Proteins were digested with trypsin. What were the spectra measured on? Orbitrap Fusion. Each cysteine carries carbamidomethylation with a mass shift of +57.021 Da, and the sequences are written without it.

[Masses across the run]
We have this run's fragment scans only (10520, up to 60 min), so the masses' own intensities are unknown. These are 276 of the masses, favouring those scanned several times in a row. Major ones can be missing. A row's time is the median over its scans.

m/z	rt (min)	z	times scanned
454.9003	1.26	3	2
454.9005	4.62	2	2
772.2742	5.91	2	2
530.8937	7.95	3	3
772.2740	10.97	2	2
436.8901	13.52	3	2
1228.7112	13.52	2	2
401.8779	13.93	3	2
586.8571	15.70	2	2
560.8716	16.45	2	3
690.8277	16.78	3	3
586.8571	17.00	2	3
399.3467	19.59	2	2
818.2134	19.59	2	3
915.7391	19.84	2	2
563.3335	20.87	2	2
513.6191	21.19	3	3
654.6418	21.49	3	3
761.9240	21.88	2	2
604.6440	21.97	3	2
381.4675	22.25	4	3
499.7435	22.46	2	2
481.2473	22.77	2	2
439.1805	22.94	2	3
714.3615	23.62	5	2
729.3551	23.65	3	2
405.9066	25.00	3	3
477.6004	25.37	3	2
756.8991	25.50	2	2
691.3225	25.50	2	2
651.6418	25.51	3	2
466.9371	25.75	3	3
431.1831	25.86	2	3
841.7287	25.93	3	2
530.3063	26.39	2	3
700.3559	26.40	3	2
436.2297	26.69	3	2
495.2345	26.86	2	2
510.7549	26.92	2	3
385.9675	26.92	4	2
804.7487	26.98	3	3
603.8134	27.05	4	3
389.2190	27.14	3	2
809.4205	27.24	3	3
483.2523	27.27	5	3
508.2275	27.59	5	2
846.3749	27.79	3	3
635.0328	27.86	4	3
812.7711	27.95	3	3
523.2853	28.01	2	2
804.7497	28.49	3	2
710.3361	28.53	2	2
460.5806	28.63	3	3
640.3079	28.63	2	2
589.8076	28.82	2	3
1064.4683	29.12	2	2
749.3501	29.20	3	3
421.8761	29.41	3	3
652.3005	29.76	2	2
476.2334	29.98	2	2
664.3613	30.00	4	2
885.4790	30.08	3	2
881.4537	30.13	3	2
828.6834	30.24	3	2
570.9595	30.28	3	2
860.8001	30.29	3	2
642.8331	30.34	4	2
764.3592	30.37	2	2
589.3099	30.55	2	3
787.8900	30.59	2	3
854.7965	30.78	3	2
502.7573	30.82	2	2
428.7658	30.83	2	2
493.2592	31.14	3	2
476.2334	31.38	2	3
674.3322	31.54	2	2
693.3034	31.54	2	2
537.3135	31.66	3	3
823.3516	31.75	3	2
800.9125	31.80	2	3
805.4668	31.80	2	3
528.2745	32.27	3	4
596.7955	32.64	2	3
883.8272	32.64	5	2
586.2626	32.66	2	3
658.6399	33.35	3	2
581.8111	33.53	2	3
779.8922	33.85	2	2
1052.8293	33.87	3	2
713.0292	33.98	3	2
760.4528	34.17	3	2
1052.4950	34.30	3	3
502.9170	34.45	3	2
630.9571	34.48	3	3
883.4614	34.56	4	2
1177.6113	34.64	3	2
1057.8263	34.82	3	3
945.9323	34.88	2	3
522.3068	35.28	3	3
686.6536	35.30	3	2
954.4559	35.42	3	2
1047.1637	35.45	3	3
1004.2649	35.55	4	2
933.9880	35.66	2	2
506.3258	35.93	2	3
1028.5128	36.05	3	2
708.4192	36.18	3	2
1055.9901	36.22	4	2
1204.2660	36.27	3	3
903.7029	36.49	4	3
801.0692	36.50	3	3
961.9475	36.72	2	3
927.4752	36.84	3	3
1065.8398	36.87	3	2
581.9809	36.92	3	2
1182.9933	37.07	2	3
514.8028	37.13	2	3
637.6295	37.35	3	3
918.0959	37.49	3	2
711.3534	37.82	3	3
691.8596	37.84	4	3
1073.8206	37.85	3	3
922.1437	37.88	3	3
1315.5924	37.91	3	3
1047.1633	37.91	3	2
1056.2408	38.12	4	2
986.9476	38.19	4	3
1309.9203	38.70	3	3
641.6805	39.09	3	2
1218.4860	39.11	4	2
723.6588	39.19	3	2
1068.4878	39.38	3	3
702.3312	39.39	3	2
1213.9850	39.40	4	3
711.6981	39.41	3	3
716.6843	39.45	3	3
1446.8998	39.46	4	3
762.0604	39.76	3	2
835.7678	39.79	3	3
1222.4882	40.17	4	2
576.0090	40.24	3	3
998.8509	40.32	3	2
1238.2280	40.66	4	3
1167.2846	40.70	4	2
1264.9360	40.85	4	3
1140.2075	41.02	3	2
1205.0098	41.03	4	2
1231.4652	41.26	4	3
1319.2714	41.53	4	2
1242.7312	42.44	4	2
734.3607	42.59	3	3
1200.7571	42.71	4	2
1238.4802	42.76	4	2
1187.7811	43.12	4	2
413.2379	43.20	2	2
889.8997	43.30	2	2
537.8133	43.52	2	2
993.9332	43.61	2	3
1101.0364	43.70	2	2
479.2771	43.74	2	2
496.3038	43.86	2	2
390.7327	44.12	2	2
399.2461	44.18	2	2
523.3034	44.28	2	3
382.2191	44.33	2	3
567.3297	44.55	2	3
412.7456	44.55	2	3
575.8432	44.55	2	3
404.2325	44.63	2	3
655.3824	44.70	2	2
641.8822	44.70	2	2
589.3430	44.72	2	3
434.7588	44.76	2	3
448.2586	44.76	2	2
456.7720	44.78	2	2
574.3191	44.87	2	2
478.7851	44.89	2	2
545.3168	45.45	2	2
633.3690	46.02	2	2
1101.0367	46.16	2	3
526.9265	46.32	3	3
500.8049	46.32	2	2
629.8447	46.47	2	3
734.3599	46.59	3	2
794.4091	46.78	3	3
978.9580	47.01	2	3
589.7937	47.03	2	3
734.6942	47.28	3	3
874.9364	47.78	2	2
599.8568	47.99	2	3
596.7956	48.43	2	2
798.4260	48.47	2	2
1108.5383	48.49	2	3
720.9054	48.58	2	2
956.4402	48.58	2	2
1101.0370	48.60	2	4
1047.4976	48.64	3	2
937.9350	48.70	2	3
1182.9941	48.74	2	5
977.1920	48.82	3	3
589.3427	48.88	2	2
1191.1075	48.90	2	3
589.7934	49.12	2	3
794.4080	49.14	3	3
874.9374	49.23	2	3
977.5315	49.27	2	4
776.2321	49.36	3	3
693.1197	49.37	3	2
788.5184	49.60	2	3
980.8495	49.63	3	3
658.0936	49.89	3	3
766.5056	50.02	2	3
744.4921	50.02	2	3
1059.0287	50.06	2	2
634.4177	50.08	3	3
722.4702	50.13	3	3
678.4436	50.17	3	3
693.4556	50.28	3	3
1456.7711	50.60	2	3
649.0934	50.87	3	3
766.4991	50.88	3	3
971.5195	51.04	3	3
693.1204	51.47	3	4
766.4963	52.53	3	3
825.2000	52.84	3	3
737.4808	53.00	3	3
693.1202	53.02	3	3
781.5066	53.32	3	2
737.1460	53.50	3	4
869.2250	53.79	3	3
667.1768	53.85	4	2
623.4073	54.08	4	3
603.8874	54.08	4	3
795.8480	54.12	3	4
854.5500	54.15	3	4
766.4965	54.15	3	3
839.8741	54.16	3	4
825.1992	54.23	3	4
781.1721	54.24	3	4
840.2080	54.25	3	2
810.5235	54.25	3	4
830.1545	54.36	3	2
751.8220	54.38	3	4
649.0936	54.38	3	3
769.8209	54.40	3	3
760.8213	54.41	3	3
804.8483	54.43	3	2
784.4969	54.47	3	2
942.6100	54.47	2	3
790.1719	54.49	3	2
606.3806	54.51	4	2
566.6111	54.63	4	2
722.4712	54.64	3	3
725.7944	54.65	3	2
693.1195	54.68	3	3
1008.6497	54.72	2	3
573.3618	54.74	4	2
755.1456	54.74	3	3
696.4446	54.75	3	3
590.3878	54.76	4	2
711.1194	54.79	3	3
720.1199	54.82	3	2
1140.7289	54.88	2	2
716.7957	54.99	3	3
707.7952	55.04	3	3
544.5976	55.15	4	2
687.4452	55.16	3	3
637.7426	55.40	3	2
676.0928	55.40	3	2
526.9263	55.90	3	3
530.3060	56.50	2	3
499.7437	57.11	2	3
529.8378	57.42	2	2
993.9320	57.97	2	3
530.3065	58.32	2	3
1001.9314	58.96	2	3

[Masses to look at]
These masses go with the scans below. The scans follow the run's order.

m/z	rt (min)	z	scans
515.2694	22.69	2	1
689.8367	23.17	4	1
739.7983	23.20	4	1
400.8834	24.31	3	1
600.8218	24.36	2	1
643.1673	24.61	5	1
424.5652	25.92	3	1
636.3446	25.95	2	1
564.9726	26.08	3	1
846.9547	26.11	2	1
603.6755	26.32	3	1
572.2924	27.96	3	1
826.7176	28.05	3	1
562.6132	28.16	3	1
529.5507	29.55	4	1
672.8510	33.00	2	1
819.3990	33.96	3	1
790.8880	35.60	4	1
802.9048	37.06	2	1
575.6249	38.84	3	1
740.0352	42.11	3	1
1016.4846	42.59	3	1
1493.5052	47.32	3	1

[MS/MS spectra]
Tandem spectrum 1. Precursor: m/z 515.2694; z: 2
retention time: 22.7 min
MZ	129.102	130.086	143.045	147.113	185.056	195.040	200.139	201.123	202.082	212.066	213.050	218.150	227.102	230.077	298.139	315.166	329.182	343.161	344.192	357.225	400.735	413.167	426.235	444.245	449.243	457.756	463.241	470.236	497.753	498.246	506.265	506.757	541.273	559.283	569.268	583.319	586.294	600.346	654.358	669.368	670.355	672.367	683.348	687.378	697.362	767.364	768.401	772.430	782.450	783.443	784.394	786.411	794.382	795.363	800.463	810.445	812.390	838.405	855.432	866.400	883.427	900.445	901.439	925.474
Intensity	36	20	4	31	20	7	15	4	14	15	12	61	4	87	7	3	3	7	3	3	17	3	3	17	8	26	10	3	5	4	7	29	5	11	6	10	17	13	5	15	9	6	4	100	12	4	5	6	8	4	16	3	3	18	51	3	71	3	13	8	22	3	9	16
Suggested sequence: DNLSRPEAK (confidence 0.99)
Ions assigned:
129.10  y1-H2O
130.09  y1-NH3
147.11  y1
200.14  y2-H2O
201.12  y2-NH3
202.08  a2
212.07  b2-H2O
213.05  b2-NH3
218.15  y2
227.10  PE internal
230.08  b2
298.14  PEA internal
315.17  a3
329.18  y3-H2O
343.16  b3
344.19  y6++
357.23  LSR internal
400.74  y7++
413.17  b4-NH3
426.24  y4-H2O
444.25  y4
449.24  y8-NH3++
457.76  y8++
470.24  SRPE internal
506.27  precursor-H2O++
506.76  precursor-NH3++
569.27  b5-NH3
583.32  y5-NH3
586.29  b5
600.35  y5
669.37  y6-H2O
670.36  y6-NH3
683.35  b6
687.38  y6
782.45  y7-H2O
783.44  y7-NH3
784.39  a7
794.38  b7-H2O
795.36  b7-NH3
800.46  y7
812.39  b7
855.43  a8
866.40  b8-NH3
883.43  b8

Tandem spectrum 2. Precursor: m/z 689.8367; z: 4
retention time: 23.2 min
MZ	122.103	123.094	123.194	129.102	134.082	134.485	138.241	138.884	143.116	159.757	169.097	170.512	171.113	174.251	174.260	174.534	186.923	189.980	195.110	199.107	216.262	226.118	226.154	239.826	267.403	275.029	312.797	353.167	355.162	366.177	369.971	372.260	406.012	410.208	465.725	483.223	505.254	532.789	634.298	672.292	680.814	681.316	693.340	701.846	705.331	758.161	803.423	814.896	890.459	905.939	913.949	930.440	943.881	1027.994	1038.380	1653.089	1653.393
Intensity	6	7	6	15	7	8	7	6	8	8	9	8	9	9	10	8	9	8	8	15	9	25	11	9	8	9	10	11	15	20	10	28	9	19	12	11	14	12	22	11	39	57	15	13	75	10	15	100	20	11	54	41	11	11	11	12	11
Suggested sequence: APAQHAEPQPTPEQQQQSSESQPKK (confidence 0.90)
Ions assigned:
129.10  y1-H2O
169.10  b2
171.11  PT-CO internal
199.11  PT internal
226.12  PQ internal
226.15  PK internal
353.17  b7++
355.16  EPQ internal
372.26  y3
465.73  b9++
483.22  PEQQ internal
505.25  b5
634.30  PAQHAE internal
681.32  PTPEQQ internal
693.34  y12-NH3++
701.85  y12++
705.33  b7
803.42  y7
814.90  y14++
890.46  y8
913.95  y16++
930.44  b9

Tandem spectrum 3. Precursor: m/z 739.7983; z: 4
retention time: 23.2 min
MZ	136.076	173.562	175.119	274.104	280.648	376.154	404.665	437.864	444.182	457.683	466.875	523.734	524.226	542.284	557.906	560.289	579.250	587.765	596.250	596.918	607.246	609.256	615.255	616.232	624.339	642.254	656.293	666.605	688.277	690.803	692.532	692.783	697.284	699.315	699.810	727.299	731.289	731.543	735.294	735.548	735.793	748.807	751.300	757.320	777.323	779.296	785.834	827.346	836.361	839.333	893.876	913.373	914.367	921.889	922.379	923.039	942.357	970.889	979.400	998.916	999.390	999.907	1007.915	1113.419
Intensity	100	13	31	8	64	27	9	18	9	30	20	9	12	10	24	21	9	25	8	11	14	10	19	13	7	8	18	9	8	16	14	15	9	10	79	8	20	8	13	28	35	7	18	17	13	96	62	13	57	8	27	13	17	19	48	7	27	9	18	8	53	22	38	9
Suggested sequence: GDDRDGYYGNGDTGDSHQQNEN(deam)GGRDR (confidence 0.98)
Ions assigned:
136.08  imm. Y
175.12  y1
274.10  GDT internal
280.65  y5++
437.86  y11+++
444.18  b4
466.88  y12+++
523.73  y9++
524.23  y14+++
542.28  y5-H2O
557.91  y15+++
560.29  y5
579.25  y10-NH3++
587.77  y10++
596.25  y16+++
615.26  y17+++
616.23  b6
656.29  y11++
690.80  y12-H2O++
699.81  y12++
735.29  precursor-H2O++++
735.55  precursor-NH3++++
735.79  precursor-NH3++++ 13C
748.81  y13-NH3++
751.30  a7
757.32  y13++
777.32  y14-NH3++
779.30  b7
785.83  y14++
827.35  y15-H2O++
836.36  y15++
893.88  y16++
913.37  y17-H2O++
914.37  a8
922.38  y17++
942.36  b8
970.89  y18-NH3++
979.40  y18++
998.92  y19-H2O++
999.39  b9
1007.92  y19++
1113.42  b10

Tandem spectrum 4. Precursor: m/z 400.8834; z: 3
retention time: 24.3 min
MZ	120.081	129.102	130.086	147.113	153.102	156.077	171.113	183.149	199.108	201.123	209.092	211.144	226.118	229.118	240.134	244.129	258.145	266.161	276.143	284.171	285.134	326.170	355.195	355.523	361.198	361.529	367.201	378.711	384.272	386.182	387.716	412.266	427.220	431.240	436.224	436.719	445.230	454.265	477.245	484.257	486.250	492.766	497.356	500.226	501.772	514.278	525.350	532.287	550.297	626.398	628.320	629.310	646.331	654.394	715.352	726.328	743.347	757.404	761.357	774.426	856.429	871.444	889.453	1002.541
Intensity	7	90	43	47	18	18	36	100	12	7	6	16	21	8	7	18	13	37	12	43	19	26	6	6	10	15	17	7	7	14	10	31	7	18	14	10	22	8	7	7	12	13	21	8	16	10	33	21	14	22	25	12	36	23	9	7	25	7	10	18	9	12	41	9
Suggested sequence: TPIDKNTFHK (confidence 0.99)
Ions assigned:
120.08  imm. F
129.10  y1-H2O
130.09  y1-NH3
147.11  y1
171.11  a2
183.15  PI-CO internal
199.11  b2
201.12  ID-CO internal
211.14  PI internal
229.12  ID internal
244.13  DK internal
266.16  y2-H2O
284.17  y2
285.13  FH internal
326.17  PID internal
367.20  y9+++
378.71  y6-H2O++
386.18  TFH internal
387.72  y6++
427.22  b4
431.24  y3
436.22  y7-H2O++
436.72  y7-NH3++
445.23  y7++
454.27  PIDK internal
492.77  y8-H2O++
500.23  NTFH internal
501.77  y8++
514.28  y4-H2O
532.29  y4
550.30  y9++
628.32  y5-H2O
629.31  y5-NH3
646.33  y5
757.40  y6-NH3
774.43  y6
871.44  y7-H2O
889.45  y7
1002.54  y8

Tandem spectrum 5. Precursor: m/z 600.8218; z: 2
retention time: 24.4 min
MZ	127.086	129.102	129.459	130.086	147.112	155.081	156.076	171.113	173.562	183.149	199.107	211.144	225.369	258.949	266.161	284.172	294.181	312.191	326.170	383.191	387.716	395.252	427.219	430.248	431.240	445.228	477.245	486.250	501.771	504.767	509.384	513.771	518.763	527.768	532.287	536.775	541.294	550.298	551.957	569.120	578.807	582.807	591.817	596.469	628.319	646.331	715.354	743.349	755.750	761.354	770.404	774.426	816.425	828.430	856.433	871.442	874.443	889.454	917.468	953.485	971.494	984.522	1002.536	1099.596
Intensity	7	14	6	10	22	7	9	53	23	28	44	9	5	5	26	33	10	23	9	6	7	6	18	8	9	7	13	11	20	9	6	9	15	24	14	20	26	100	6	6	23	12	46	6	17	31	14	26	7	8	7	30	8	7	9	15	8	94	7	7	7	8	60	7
The same neutral mass as scan 4, in a different charge state and at about the same time. The peaks in common include that scan's y5, y6, y6++, y7, y7++, y8, y8++ and y9++.
Suggested sequence: TPIDKNTFHK (confidence 0.99)
Ions assigned:
129.10  y1-H2O
130.09  y1-NH3
147.11  y1
171.11  a2
183.15  PI-CO internal
199.11  b2
211.14  PI internal
266.16  y2-H2O
284.17  y2
294.18  b3-H2O
312.19  b3
326.17  PID internal
387.72  y6++
427.22  b4
431.24  y3
445.23  y7++
501.77  y8++
518.76  b9-H2O++
527.77  b9++
532.29  y4
541.29  y9-H2O++
550.30  y9++
591.82  precursor-H2O++
628.32  y5-H2O
646.33  y5
770.40  b7
774.43  y6
871.44  y7-H2O
889.45  y7
917.47  b8
984.52  y8-H2O
1002.54  y8
1099.60  y9

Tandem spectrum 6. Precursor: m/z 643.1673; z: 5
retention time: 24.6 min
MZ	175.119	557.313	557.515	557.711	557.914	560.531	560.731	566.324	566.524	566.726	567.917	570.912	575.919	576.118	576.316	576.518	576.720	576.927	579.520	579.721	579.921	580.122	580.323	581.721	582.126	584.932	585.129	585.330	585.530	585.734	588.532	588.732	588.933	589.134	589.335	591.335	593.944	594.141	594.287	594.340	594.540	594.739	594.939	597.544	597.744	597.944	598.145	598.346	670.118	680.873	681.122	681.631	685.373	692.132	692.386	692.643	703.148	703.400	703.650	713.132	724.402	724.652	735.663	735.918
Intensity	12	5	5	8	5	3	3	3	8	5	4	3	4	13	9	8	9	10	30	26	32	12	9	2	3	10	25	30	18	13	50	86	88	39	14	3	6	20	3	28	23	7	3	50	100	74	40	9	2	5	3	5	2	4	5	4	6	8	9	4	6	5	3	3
Suggested sequence: none found

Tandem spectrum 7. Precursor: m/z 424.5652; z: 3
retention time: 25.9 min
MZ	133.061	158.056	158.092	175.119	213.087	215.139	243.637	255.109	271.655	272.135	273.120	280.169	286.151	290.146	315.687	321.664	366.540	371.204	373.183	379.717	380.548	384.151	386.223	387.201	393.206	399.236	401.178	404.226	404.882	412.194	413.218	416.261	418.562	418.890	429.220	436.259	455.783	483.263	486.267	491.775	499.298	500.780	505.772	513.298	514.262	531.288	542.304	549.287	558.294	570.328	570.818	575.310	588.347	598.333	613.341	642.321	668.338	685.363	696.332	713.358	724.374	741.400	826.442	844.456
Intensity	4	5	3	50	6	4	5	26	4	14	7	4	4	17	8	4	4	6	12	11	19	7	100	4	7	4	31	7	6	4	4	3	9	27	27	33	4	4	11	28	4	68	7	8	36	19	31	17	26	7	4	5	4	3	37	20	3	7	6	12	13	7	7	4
Suggested sequence: DRELQALRDR (confidence 0.99)
Ions assigned:
158.09  y1-NH3
175.12  y1
255.11  b2-NH3
271.66  y4-NH3++
272.14  b2
273.12  y2-NH3
280.17  y4++
286.15  RE internal
290.15  y2
315.69  y5++
321.66  b5++
371.20  y6-NH3++
373.18  a3
379.72  y6++
384.15  b3-NH3
386.22  y9+++
399.24  REL internal
401.18  b3
418.56  precursor-H2O+++
418.89  precursor-NH3+++
429.22  y3-NH3
436.26  y7++
483.26  b8-NH3++
486.27  a4
491.78  b8++
500.78  y8++
514.26  b4
542.30  y4-NH3
549.29  b9++
613.34  y5-NH3
642.32  b5
685.36  a6
696.33  b6-NH3
713.36  b6
741.40  y6-NH3
826.44  b7

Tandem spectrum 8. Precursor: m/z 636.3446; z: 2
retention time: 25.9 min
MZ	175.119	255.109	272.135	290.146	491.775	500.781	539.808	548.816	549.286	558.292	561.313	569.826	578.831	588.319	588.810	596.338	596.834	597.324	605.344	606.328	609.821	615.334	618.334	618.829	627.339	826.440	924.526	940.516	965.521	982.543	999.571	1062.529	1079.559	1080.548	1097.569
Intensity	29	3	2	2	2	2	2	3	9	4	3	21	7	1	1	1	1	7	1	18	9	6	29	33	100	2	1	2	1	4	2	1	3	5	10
The same neutral mass as scan 7, at another charge and at about the same time. Shared peaks include scan 7's b2, b7, b8++, b9++, y1, y2 and y8++.
Suggested sequence: DRELQALRDR (confidence 0.99)
Ions assigned:
175.12  y1
255.11  b2-NH3
272.14  b2
290.15  y2
491.78  b8++
500.78  y8++
549.29  b9++
569.83  y9-H2O++
578.83  y9++
627.34  precursor-H2O++
826.44  b7
965.52  b8-NH3
982.54  b8
1079.56  b9-H2O
1080.55  b9-NH3
1097.57  b9

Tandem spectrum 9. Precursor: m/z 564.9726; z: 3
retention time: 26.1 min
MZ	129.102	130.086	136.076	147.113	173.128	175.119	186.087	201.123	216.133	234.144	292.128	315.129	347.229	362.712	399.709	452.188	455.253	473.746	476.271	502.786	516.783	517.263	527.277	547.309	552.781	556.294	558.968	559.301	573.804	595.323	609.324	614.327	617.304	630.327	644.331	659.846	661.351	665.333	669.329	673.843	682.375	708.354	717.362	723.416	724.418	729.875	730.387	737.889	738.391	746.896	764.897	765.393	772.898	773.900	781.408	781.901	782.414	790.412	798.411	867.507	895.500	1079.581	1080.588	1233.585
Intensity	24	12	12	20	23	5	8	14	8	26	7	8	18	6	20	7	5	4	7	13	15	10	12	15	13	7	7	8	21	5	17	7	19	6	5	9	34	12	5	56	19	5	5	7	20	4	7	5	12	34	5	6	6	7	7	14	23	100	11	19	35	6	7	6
Suggested sequence: LSEQRPALHNAELSK (confidence 0.99)
Ions assigned:
129.10  y1-H2O
130.09  y1-NH3
147.11  y1
173.13  a2
186.09  NA internal
201.12  b2
216.13  y2-H2O
234.14  y2
315.13  NAE internal
347.23  y3
399.71  y7++
452.19  HNAE internal
455.25  y12+++
476.27  y4
516.78  b9++
527.28  y14+++
547.31  y5
558.97  precursor-H2O+++
559.30  precursor-NH3+++
573.80  b10++
609.32  b11++
614.33  b5
661.35  y6
665.33  b12-NH3++
673.84  b12++
682.38  y12++
730.39  b13++
737.89  y13-H2O++
746.90  y13++
764.90  b14-H2O++
765.39  b7-NH3
773.90  b14++
781.41  y14-H2O++
781.90  y14-NH3++
782.41  b7
790.41  y14++
798.41  y7
867.51  a8
895.50  b8
1079.58  y10
1080.59  y10 13C

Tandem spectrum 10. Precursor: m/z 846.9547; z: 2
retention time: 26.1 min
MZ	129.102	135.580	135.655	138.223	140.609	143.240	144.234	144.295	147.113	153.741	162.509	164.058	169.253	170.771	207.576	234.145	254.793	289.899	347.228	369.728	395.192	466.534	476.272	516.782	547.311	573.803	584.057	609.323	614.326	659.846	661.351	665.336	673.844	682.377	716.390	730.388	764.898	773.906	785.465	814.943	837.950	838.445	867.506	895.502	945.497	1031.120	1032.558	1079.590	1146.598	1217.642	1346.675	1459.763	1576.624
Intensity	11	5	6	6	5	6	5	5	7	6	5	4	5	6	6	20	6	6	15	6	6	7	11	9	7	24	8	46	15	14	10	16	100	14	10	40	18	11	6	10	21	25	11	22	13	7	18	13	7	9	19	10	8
Same neutral mass as scan 9, in a different charge state and at about the same time. Recurring here: scan 9's y1, y2, y3, y4, y5, y6, y10 and y12++.
Suggested sequence: LSEQRPALHNAELSK (confidence 0.99)
Ions assigned:
129.10  y1-H2O
147.11  y1
234.15  y2
347.23  y3
476.27  y4
516.78  b9++
547.31  y5
573.80  b10++
609.32  b11++
614.33  b5
661.35  y6
665.34  b12-NH3++
673.84  b12++
682.38  y12++
730.39  b13++
764.90  b14-H2O++
773.91  b14++
837.95  precursor-H2O++
838.45  precursor-NH3++
867.51  a8
895.50  b8
1032.56  b9
1079.59  y10
1146.60  b10
1217.64  b11
1346.68  b12
1459.76  b13

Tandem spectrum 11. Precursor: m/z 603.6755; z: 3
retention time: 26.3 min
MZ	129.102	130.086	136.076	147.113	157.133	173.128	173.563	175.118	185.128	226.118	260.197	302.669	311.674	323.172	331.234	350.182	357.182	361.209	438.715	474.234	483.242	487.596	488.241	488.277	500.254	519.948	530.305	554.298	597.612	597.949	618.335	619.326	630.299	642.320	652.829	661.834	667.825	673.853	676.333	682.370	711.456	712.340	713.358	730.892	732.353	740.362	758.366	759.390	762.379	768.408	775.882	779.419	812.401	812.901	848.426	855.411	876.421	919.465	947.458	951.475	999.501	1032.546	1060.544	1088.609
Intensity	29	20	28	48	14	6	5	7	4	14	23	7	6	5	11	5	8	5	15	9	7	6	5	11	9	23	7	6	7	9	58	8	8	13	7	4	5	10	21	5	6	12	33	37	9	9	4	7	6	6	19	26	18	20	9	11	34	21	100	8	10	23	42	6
Suggested sequence: RVQHTVYDVHSVLKK (confidence 0.90)
Ions assigned:
129.10  y1-H2O
130.09  y1-NH3
136.08  imm. Y
147.11  y1
302.67  b5-H2O++
311.67  b5++
361.21  b6++
500.25  b8++
652.83  b11-H2O++
661.83  b11++
711.46  y6
759.39  b13-NH3++
999.50  b8
1088.61  y9

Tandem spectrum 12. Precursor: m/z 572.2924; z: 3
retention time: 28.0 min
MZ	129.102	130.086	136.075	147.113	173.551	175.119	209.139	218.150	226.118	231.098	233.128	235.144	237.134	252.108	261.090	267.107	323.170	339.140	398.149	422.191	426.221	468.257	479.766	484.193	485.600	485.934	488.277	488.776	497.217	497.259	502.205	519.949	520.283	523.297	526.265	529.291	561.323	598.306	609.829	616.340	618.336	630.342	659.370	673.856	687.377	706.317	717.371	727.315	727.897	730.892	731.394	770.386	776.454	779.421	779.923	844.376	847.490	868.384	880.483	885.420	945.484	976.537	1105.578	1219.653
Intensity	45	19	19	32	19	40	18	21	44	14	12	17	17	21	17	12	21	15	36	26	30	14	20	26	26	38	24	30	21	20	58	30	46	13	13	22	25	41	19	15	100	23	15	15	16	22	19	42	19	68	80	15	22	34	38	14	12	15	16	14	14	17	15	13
Suggested sequence: MEHVIEEASKTEIAK (confidence 0.99)
Ions assigned:
129.10  y1-H2O
130.09  y1-NH3
147.11  y1
218.15  y2
261.09  b2
398.15  b3
479.77  y9-H2O++
485.60  y13+++
485.93  y13+++ 13C
488.78  y9++
497.22  b4
561.32  y5
609.83  y11++
659.37  y12++
727.90  y13++
776.45  y7
847.49  y8
868.38  b7
976.54  y9
1105.58  y10
Further peaks fit a co-eluting peptide: HNSYPQPPQPYPAQRPPGPR, charge 4, m/z 571.79; its peaks: y1 175.12, b2 252.11, b3 339.14, b4 502.21, y5 523.30, b6 727.32

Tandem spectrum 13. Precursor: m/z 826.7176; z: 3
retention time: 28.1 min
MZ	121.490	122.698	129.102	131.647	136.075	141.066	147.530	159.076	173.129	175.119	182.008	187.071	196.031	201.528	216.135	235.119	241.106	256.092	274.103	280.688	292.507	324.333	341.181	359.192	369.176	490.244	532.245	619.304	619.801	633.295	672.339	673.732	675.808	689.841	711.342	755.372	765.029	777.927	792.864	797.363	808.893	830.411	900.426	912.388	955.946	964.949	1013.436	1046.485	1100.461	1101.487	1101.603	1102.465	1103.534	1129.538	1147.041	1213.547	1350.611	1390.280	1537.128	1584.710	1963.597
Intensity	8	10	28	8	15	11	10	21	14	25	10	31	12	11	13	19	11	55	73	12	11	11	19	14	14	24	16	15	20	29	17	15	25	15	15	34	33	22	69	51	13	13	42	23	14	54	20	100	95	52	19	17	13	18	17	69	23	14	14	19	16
Suggested sequence: GESLYESKPHHISTDSGYPMSR (confidence 0.99)
Ions assigned:
136.08  imm. Y
159.08  a2
175.12  y1
187.07  b2
216.14  SK internal
235.12  PH internal
256.09  b3-H2O
274.10  b3
369.18  b4-H2O
490.24  y4
532.25  b5-H2O
633.30  b11++
675.81  y12++
689.84  b12++
792.86  y14++
797.36  y7
900.43  y16++
912.39  y8
955.95  y17-H2O++
964.95  y17++
1013.44  y9
1046.49  y18++
1100.46  y10
1213.55  y11
1350.61  y12
1584.71  y14

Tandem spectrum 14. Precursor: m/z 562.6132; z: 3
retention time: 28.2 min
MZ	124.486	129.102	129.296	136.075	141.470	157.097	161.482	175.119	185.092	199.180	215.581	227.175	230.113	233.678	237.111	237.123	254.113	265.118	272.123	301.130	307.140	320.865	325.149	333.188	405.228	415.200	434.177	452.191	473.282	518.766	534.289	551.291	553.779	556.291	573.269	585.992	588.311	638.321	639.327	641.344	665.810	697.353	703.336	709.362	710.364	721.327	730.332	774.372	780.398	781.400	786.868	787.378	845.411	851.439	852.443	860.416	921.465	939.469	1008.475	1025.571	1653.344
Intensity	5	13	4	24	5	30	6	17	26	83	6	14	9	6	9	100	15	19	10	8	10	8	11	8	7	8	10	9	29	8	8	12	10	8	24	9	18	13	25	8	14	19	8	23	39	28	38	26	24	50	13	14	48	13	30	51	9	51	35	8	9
Suggested sequence: LIEGQHYAADDVAQR (confidence 0.99)
Ions assigned:
136.08  imm. Y
175.12  y1
199.18  a2
227.18  b2
452.19  EGQH internal
473.28  y4
573.27  y10++
588.31  y5
665.81  y12++
703.34  y6
721.33  y13-H2O++
730.33  y13++
774.37  y7
786.87  y14++
845.41  y8
1008.48  y9

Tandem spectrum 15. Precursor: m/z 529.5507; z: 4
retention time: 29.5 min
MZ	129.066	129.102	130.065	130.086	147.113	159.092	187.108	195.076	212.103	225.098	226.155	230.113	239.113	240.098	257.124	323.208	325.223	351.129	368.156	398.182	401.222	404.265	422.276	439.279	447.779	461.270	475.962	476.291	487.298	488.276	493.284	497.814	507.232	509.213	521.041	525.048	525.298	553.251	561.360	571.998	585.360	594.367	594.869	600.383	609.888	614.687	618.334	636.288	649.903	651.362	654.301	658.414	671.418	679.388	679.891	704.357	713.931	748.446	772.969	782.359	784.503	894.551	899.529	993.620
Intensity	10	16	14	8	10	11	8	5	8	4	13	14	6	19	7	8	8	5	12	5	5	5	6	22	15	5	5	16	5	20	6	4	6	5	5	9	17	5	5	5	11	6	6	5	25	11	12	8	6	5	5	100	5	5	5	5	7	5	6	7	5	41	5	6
Suggested sequence: QQQWTQPPKVPQGRPIVK (confidence 0.90)
Ions assigned:
129.10  y1-H2O
130.09  y1-NH3
147.11  y1
159.09  imm. W
212.10  TQ-H2O internal
226.16  PK internal
230.11  TQ internal
239.11  b2-H2O
240.10  b2-NH3
257.12  b2
323.21  PPK internal
325.22  PKV internal
368.16  b3-NH3
422.28  PPKV internal
439.28  y12+++
447.78  y8++
525.05  precursor-H2O++++
525.30  precursor-NH3++++
553.25  b4-H2O
561.36  y10++
609.89  y11++
649.90  y12-NH3++
654.30  b5-H2O
658.41  y12++
713.93  y13-NH3++
772.97  y14++
782.36  b6-H2O
894.55  y8
993.62  y9

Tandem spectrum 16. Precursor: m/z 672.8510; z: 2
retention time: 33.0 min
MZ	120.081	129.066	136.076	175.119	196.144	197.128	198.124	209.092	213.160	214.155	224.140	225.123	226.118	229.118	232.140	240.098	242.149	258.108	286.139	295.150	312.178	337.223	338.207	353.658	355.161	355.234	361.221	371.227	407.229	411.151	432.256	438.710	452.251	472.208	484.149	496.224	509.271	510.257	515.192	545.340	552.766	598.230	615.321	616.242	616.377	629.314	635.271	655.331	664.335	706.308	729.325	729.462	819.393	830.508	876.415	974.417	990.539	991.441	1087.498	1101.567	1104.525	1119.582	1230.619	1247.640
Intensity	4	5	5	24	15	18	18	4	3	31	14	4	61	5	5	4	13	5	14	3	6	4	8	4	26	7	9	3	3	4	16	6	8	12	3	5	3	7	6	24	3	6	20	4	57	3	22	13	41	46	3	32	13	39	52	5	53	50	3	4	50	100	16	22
Suggested sequence: PQECTIALASVR (confidence 0.99)
Ions assigned:
175.12  y1
198.12  a2
209.09  b2-NH3
226.12  b2
240.10  QE-H2O internal
258.11  QE internal
355.16  b3
361.22  y3
371.23  LASV internal
432.26  y4
515.19  b4
545.34  y5
598.23  b5-H2O
615.32  y11-H2O++
616.24  b5
616.38  y6
664.34  precursor-NH3++
729.33  b6
729.46  y7
830.51  y8
990.54  y9
1101.57  y10-H2O
1119.58  y10
1230.62  y11-NH3
1247.64  y11

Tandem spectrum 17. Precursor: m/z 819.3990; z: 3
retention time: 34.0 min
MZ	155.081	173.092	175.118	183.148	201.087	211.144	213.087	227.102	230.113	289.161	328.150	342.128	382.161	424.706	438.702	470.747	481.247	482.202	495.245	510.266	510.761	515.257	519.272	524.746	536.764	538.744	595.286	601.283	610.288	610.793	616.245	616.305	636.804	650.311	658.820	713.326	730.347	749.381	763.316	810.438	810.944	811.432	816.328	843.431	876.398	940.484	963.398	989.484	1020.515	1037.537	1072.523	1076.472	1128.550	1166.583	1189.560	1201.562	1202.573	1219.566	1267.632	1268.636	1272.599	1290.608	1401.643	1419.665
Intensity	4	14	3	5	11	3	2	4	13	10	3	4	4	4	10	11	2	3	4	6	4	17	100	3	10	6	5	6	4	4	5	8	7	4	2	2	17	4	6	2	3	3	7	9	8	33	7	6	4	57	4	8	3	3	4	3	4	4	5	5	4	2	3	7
Suggested sequence: AEPEDHHFLLTEPPLNTPENR (confidence 0.99)
Ions assigned:
173.09  a2
175.12  y1
183.15  PL-CO internal
201.09  b2
211.14  PL internal
227.10  EP internal
289.16  y2
328.15  TEP internal
342.13  PED internal
470.75  y8++
482.20  b8++
510.27  y9-H2O++
510.76  y9-NH3++
515.26  y4
519.27  y9++
538.74  b9++
595.29  b10++
616.25  PEDHH internal
616.31  y5
636.80  b11-H2O++
713.33  y6-NH3
730.35  y6
763.32  PEDHHF internal
816.33  b7
843.43  y7
940.48  y8
963.40  b8
1020.52  y9-NH3
1037.54  y9
1076.47  b9
1128.55  y19++
1166.58  y10
1189.56  b10
1267.63  y11
1268.64  y11 13C
1272.60  b11-H2O
1290.61  b11
1401.64  b12-H2O
1419.67  b12

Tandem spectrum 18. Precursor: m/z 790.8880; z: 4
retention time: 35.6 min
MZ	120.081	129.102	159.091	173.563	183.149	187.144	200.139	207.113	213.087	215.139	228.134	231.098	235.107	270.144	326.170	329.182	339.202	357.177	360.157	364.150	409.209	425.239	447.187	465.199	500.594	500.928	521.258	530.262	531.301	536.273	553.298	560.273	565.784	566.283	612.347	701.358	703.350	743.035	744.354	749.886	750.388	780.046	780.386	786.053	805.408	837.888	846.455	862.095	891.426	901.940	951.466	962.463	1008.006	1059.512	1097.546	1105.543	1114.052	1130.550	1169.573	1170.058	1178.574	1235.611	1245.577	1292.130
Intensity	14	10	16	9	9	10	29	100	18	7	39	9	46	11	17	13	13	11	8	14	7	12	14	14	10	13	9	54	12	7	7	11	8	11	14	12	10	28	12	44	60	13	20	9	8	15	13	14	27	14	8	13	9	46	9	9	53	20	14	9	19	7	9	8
Suggested sequence: SFETLNIEPDIVKTEQADAPATSGDNNRK (confidence 0.99)
Ions assigned:
120.08  imm. F
129.10  y1-H2O
187.14  TL-CO internal
200.14  LN-CO internal
207.11  a2
213.09  PD internal
215.14  TL internal
228.13  LN internal
231.10  ET internal
235.11  b2
270.14  PAT internal
326.17  PDI internal
329.18  TLN internal
357.18  NIE internal
364.15  b3
425.24  PDIV internal
447.19  b4-H2O
465.20  b4
521.26  y10-H2O++
530.26  y10++
531.30  y4
560.27  b5-H2O
565.78  y11++
703.35  y6
743.04  y21+++
786.05  y22+++
805.41  b7
837.89  y16++
891.43  y8
901.94  y17++
951.47  y18++
962.46  y9
1008.01  y19++
1059.51  y10
1105.54  y21-NH3++
1114.05  y21++
1130.55  y11
1169.57  y22-H2O++
1170.06  y22-NH3++
1178.57  y22++
1245.58  y12
1292.13  y24++

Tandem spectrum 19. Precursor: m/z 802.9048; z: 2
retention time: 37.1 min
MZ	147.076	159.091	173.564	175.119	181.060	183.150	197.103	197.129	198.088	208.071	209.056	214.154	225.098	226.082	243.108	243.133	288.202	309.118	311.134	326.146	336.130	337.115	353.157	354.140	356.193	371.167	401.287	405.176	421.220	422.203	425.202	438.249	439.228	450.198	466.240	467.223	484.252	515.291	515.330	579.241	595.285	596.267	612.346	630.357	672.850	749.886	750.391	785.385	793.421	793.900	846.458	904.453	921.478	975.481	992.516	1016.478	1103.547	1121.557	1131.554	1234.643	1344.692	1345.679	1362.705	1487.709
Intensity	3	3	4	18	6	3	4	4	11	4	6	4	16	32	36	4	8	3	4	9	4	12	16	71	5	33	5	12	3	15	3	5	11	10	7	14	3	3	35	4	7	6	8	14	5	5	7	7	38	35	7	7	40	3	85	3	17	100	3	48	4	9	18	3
Suggested sequence: QNQIEAQYDNLLR (confidence 0.99)
Ions assigned:
175.12  y1
225.10  b2-H2O
226.08  b2-NH3
243.11  b2
243.13  IE internal
288.20  y2
353.16  b3-H2O
354.14  b3-NH3
356.19  NQI internal
371.17  b3
401.29  y3
466.24  b4-H2O
467.22  b4-NH3
484.25  b4
515.33  y4
595.29  b5-H2O
596.27  b5-NH3
612.35  y5-H2O
630.36  y5
672.85  y11-H2O++
793.42  y6
793.90  precursor-H2O++
904.45  y7-NH3
921.48  y7
975.48  y8-NH3
992.52  y8
1103.55  y9-H2O
1121.56  y9
1234.64  y10
1344.69  y11-H2O
1345.68  y11-NH3
1362.71  y11

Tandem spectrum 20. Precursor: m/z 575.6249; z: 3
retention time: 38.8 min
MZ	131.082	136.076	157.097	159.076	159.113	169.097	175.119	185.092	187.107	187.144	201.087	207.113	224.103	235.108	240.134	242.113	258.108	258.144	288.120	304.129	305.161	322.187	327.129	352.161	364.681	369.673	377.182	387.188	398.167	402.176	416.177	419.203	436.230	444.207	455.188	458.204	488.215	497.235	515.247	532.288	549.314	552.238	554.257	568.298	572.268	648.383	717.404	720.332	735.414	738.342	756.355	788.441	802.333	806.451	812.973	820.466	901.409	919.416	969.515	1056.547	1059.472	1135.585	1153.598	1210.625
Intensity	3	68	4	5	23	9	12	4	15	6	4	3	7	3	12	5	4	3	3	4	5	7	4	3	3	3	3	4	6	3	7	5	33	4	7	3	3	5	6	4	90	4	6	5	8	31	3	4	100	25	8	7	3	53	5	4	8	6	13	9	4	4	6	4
Suggested sequence: VSAEGAGPSYASVLNFR (confidence 0.99)
Ions assigned:
131.08  SA-CO internal
136.08  imm. Y
157.10  PS-CO internal
159.08  SA internal
159.11  a2
169.10  b2-H2O
175.12  y1
185.09  PS internal
187.11  b2
201.09  AE internal
207.11  YA-CO internal
224.10  GPS-H2O internal
235.11  YA internal
240.13  b3-H2O
242.11  GPS internal
258.11  AEG internal
258.14  b3
288.12  SAE internal
305.16  y2-NH3
322.19  y2
387.19  b4
419.20  y3-NH3
436.23  y3
444.21  b5
497.24  b6-H2O
515.25  b6
532.29  y4-NH3
549.31  y4
554.26  b7-H2O
568.30  y10-H2O++
572.27  b7
648.38  y5
717.40  y6-H2O
735.41  y6
738.34  b9-H2O
756.36  b9
788.44  y7-H2O
806.45  y7
901.41  b10-H2O
919.42  b10
969.52  y8
1056.55  y9
1059.47  b12-H2O
1135.59  y10-H2O
1153.60  y10
1210.63  y11

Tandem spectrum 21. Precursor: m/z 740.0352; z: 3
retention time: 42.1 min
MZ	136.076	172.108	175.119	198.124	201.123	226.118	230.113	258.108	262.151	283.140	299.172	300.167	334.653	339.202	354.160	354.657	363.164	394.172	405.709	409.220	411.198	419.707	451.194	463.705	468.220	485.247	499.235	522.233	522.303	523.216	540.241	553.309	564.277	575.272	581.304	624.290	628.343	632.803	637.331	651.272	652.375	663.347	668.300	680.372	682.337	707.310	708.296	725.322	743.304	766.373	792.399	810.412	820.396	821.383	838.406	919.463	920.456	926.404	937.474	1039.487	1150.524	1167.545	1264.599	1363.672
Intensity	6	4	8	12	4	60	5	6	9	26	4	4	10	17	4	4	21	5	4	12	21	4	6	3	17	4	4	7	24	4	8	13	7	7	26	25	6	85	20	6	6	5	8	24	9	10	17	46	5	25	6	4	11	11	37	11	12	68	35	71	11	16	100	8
Suggested sequence: QPM(ox)PPGTRPKEPSRSYESR at M+2 (confidence 0.15); or QPMPP(ox)GTRPKEPSRSYESR at M+2 (confidence 0.10); or something unlisted (confidence 0.75)
Ions assigned for the leading candidate:
136.08  imm. Y
175.12  y1
198.12  a2
226.12  b2
262.15  y2
707.31  b7-H2O
708.30  b7-NH3
725.32  b7

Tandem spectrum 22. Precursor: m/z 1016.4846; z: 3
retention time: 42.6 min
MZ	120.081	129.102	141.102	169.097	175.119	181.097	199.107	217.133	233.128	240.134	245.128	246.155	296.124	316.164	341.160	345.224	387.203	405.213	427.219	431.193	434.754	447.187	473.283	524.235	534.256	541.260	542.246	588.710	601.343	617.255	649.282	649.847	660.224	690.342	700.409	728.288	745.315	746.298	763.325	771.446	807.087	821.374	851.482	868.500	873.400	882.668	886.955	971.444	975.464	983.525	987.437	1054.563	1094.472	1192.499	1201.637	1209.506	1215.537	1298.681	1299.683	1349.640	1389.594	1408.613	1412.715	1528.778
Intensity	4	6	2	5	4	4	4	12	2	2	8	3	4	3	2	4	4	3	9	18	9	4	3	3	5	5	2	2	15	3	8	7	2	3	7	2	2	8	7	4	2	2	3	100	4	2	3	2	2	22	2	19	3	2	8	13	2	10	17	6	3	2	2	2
Suggested sequence: (ac)-SKFEDNPFSDPTIDNPFADPAVQQVAR (confidence 0.99)
Ions assigned:
120.08  imm. F
141.10  PA-CO internal
169.10  PA internal
175.12  y1
181.10  PT-H2O internal
199.11  PT internal
217.13  PF-CO internal
240.13  b2-H2O
245.13  PF internal
246.16  y2
316.16  PFA internal
345.22  y3
387.20  b3-H2O
405.21  b3
427.22  DPTI internal
431.19  PFAD internal
434.75  y8++
447.19  PFSD internal
473.28  y4
534.26  b4
541.26  PTIDN internal
601.34  y5
649.28  b5
649.85  y12++
700.41  y6
745.32  b6-H2O
746.30  b6-NH3
763.33  b6
771.45  y7
868.50  y8
983.53  y9
1054.56  y10
1094.47  b9
1201.64  y11
1209.51  b10
1215.54  b22-NH3++
1298.68  y12
1389.59  b12-H2O
1412.72  y13

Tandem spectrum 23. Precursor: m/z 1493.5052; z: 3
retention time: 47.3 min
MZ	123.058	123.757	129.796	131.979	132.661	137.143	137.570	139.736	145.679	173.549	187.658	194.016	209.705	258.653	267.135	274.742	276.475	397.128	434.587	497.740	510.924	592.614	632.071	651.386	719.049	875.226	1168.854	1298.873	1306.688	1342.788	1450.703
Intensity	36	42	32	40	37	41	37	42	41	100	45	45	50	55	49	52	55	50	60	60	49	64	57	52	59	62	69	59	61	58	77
Suggested sequence: no reliable match

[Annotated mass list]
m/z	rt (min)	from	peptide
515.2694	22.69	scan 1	DNLSRPEAK
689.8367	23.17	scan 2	APAQHAEPQPTPEQQQQSSESQPKK
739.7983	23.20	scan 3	GDDRDGYYGNGDTGDSHQQNEN(deam)GGRDR
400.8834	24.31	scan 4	TPIDKNTFHK
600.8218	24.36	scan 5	TPIDKNTFHK
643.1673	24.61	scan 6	unknown
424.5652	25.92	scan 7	DRELQALRDR
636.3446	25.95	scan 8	DRELQALRDR
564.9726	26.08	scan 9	LSEQRPALHNAELSK
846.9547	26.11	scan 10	LSEQRPALHNAELSK
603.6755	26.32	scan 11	RVQHTVYDVHSVLKK
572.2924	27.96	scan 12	MEHVIEEASKTEIAK
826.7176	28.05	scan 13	GESLYESKPHHISTDSGYPMSR
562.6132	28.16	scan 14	LIEGQHYAADDVAQR
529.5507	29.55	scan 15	QQQWTQPPKVPQGRPIVK
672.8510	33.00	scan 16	PQECTIALASVR
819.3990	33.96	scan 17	AEPEDHHFLLTEPPLNTPENR
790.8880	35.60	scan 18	SFETLNIEPDIVKTEQADAPATSGDNNRK
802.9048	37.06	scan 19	QNQIEAQYDNLLR
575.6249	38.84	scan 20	VSAEGAGPSYASVLNFR
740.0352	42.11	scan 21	QPM(ox)PPGTRPKEPSRSYESR at M+2 (only a guess)
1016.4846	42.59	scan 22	(ac)-SKFEDNPFSDPTIDNPFADPAVQQVAR
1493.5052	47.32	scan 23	unknown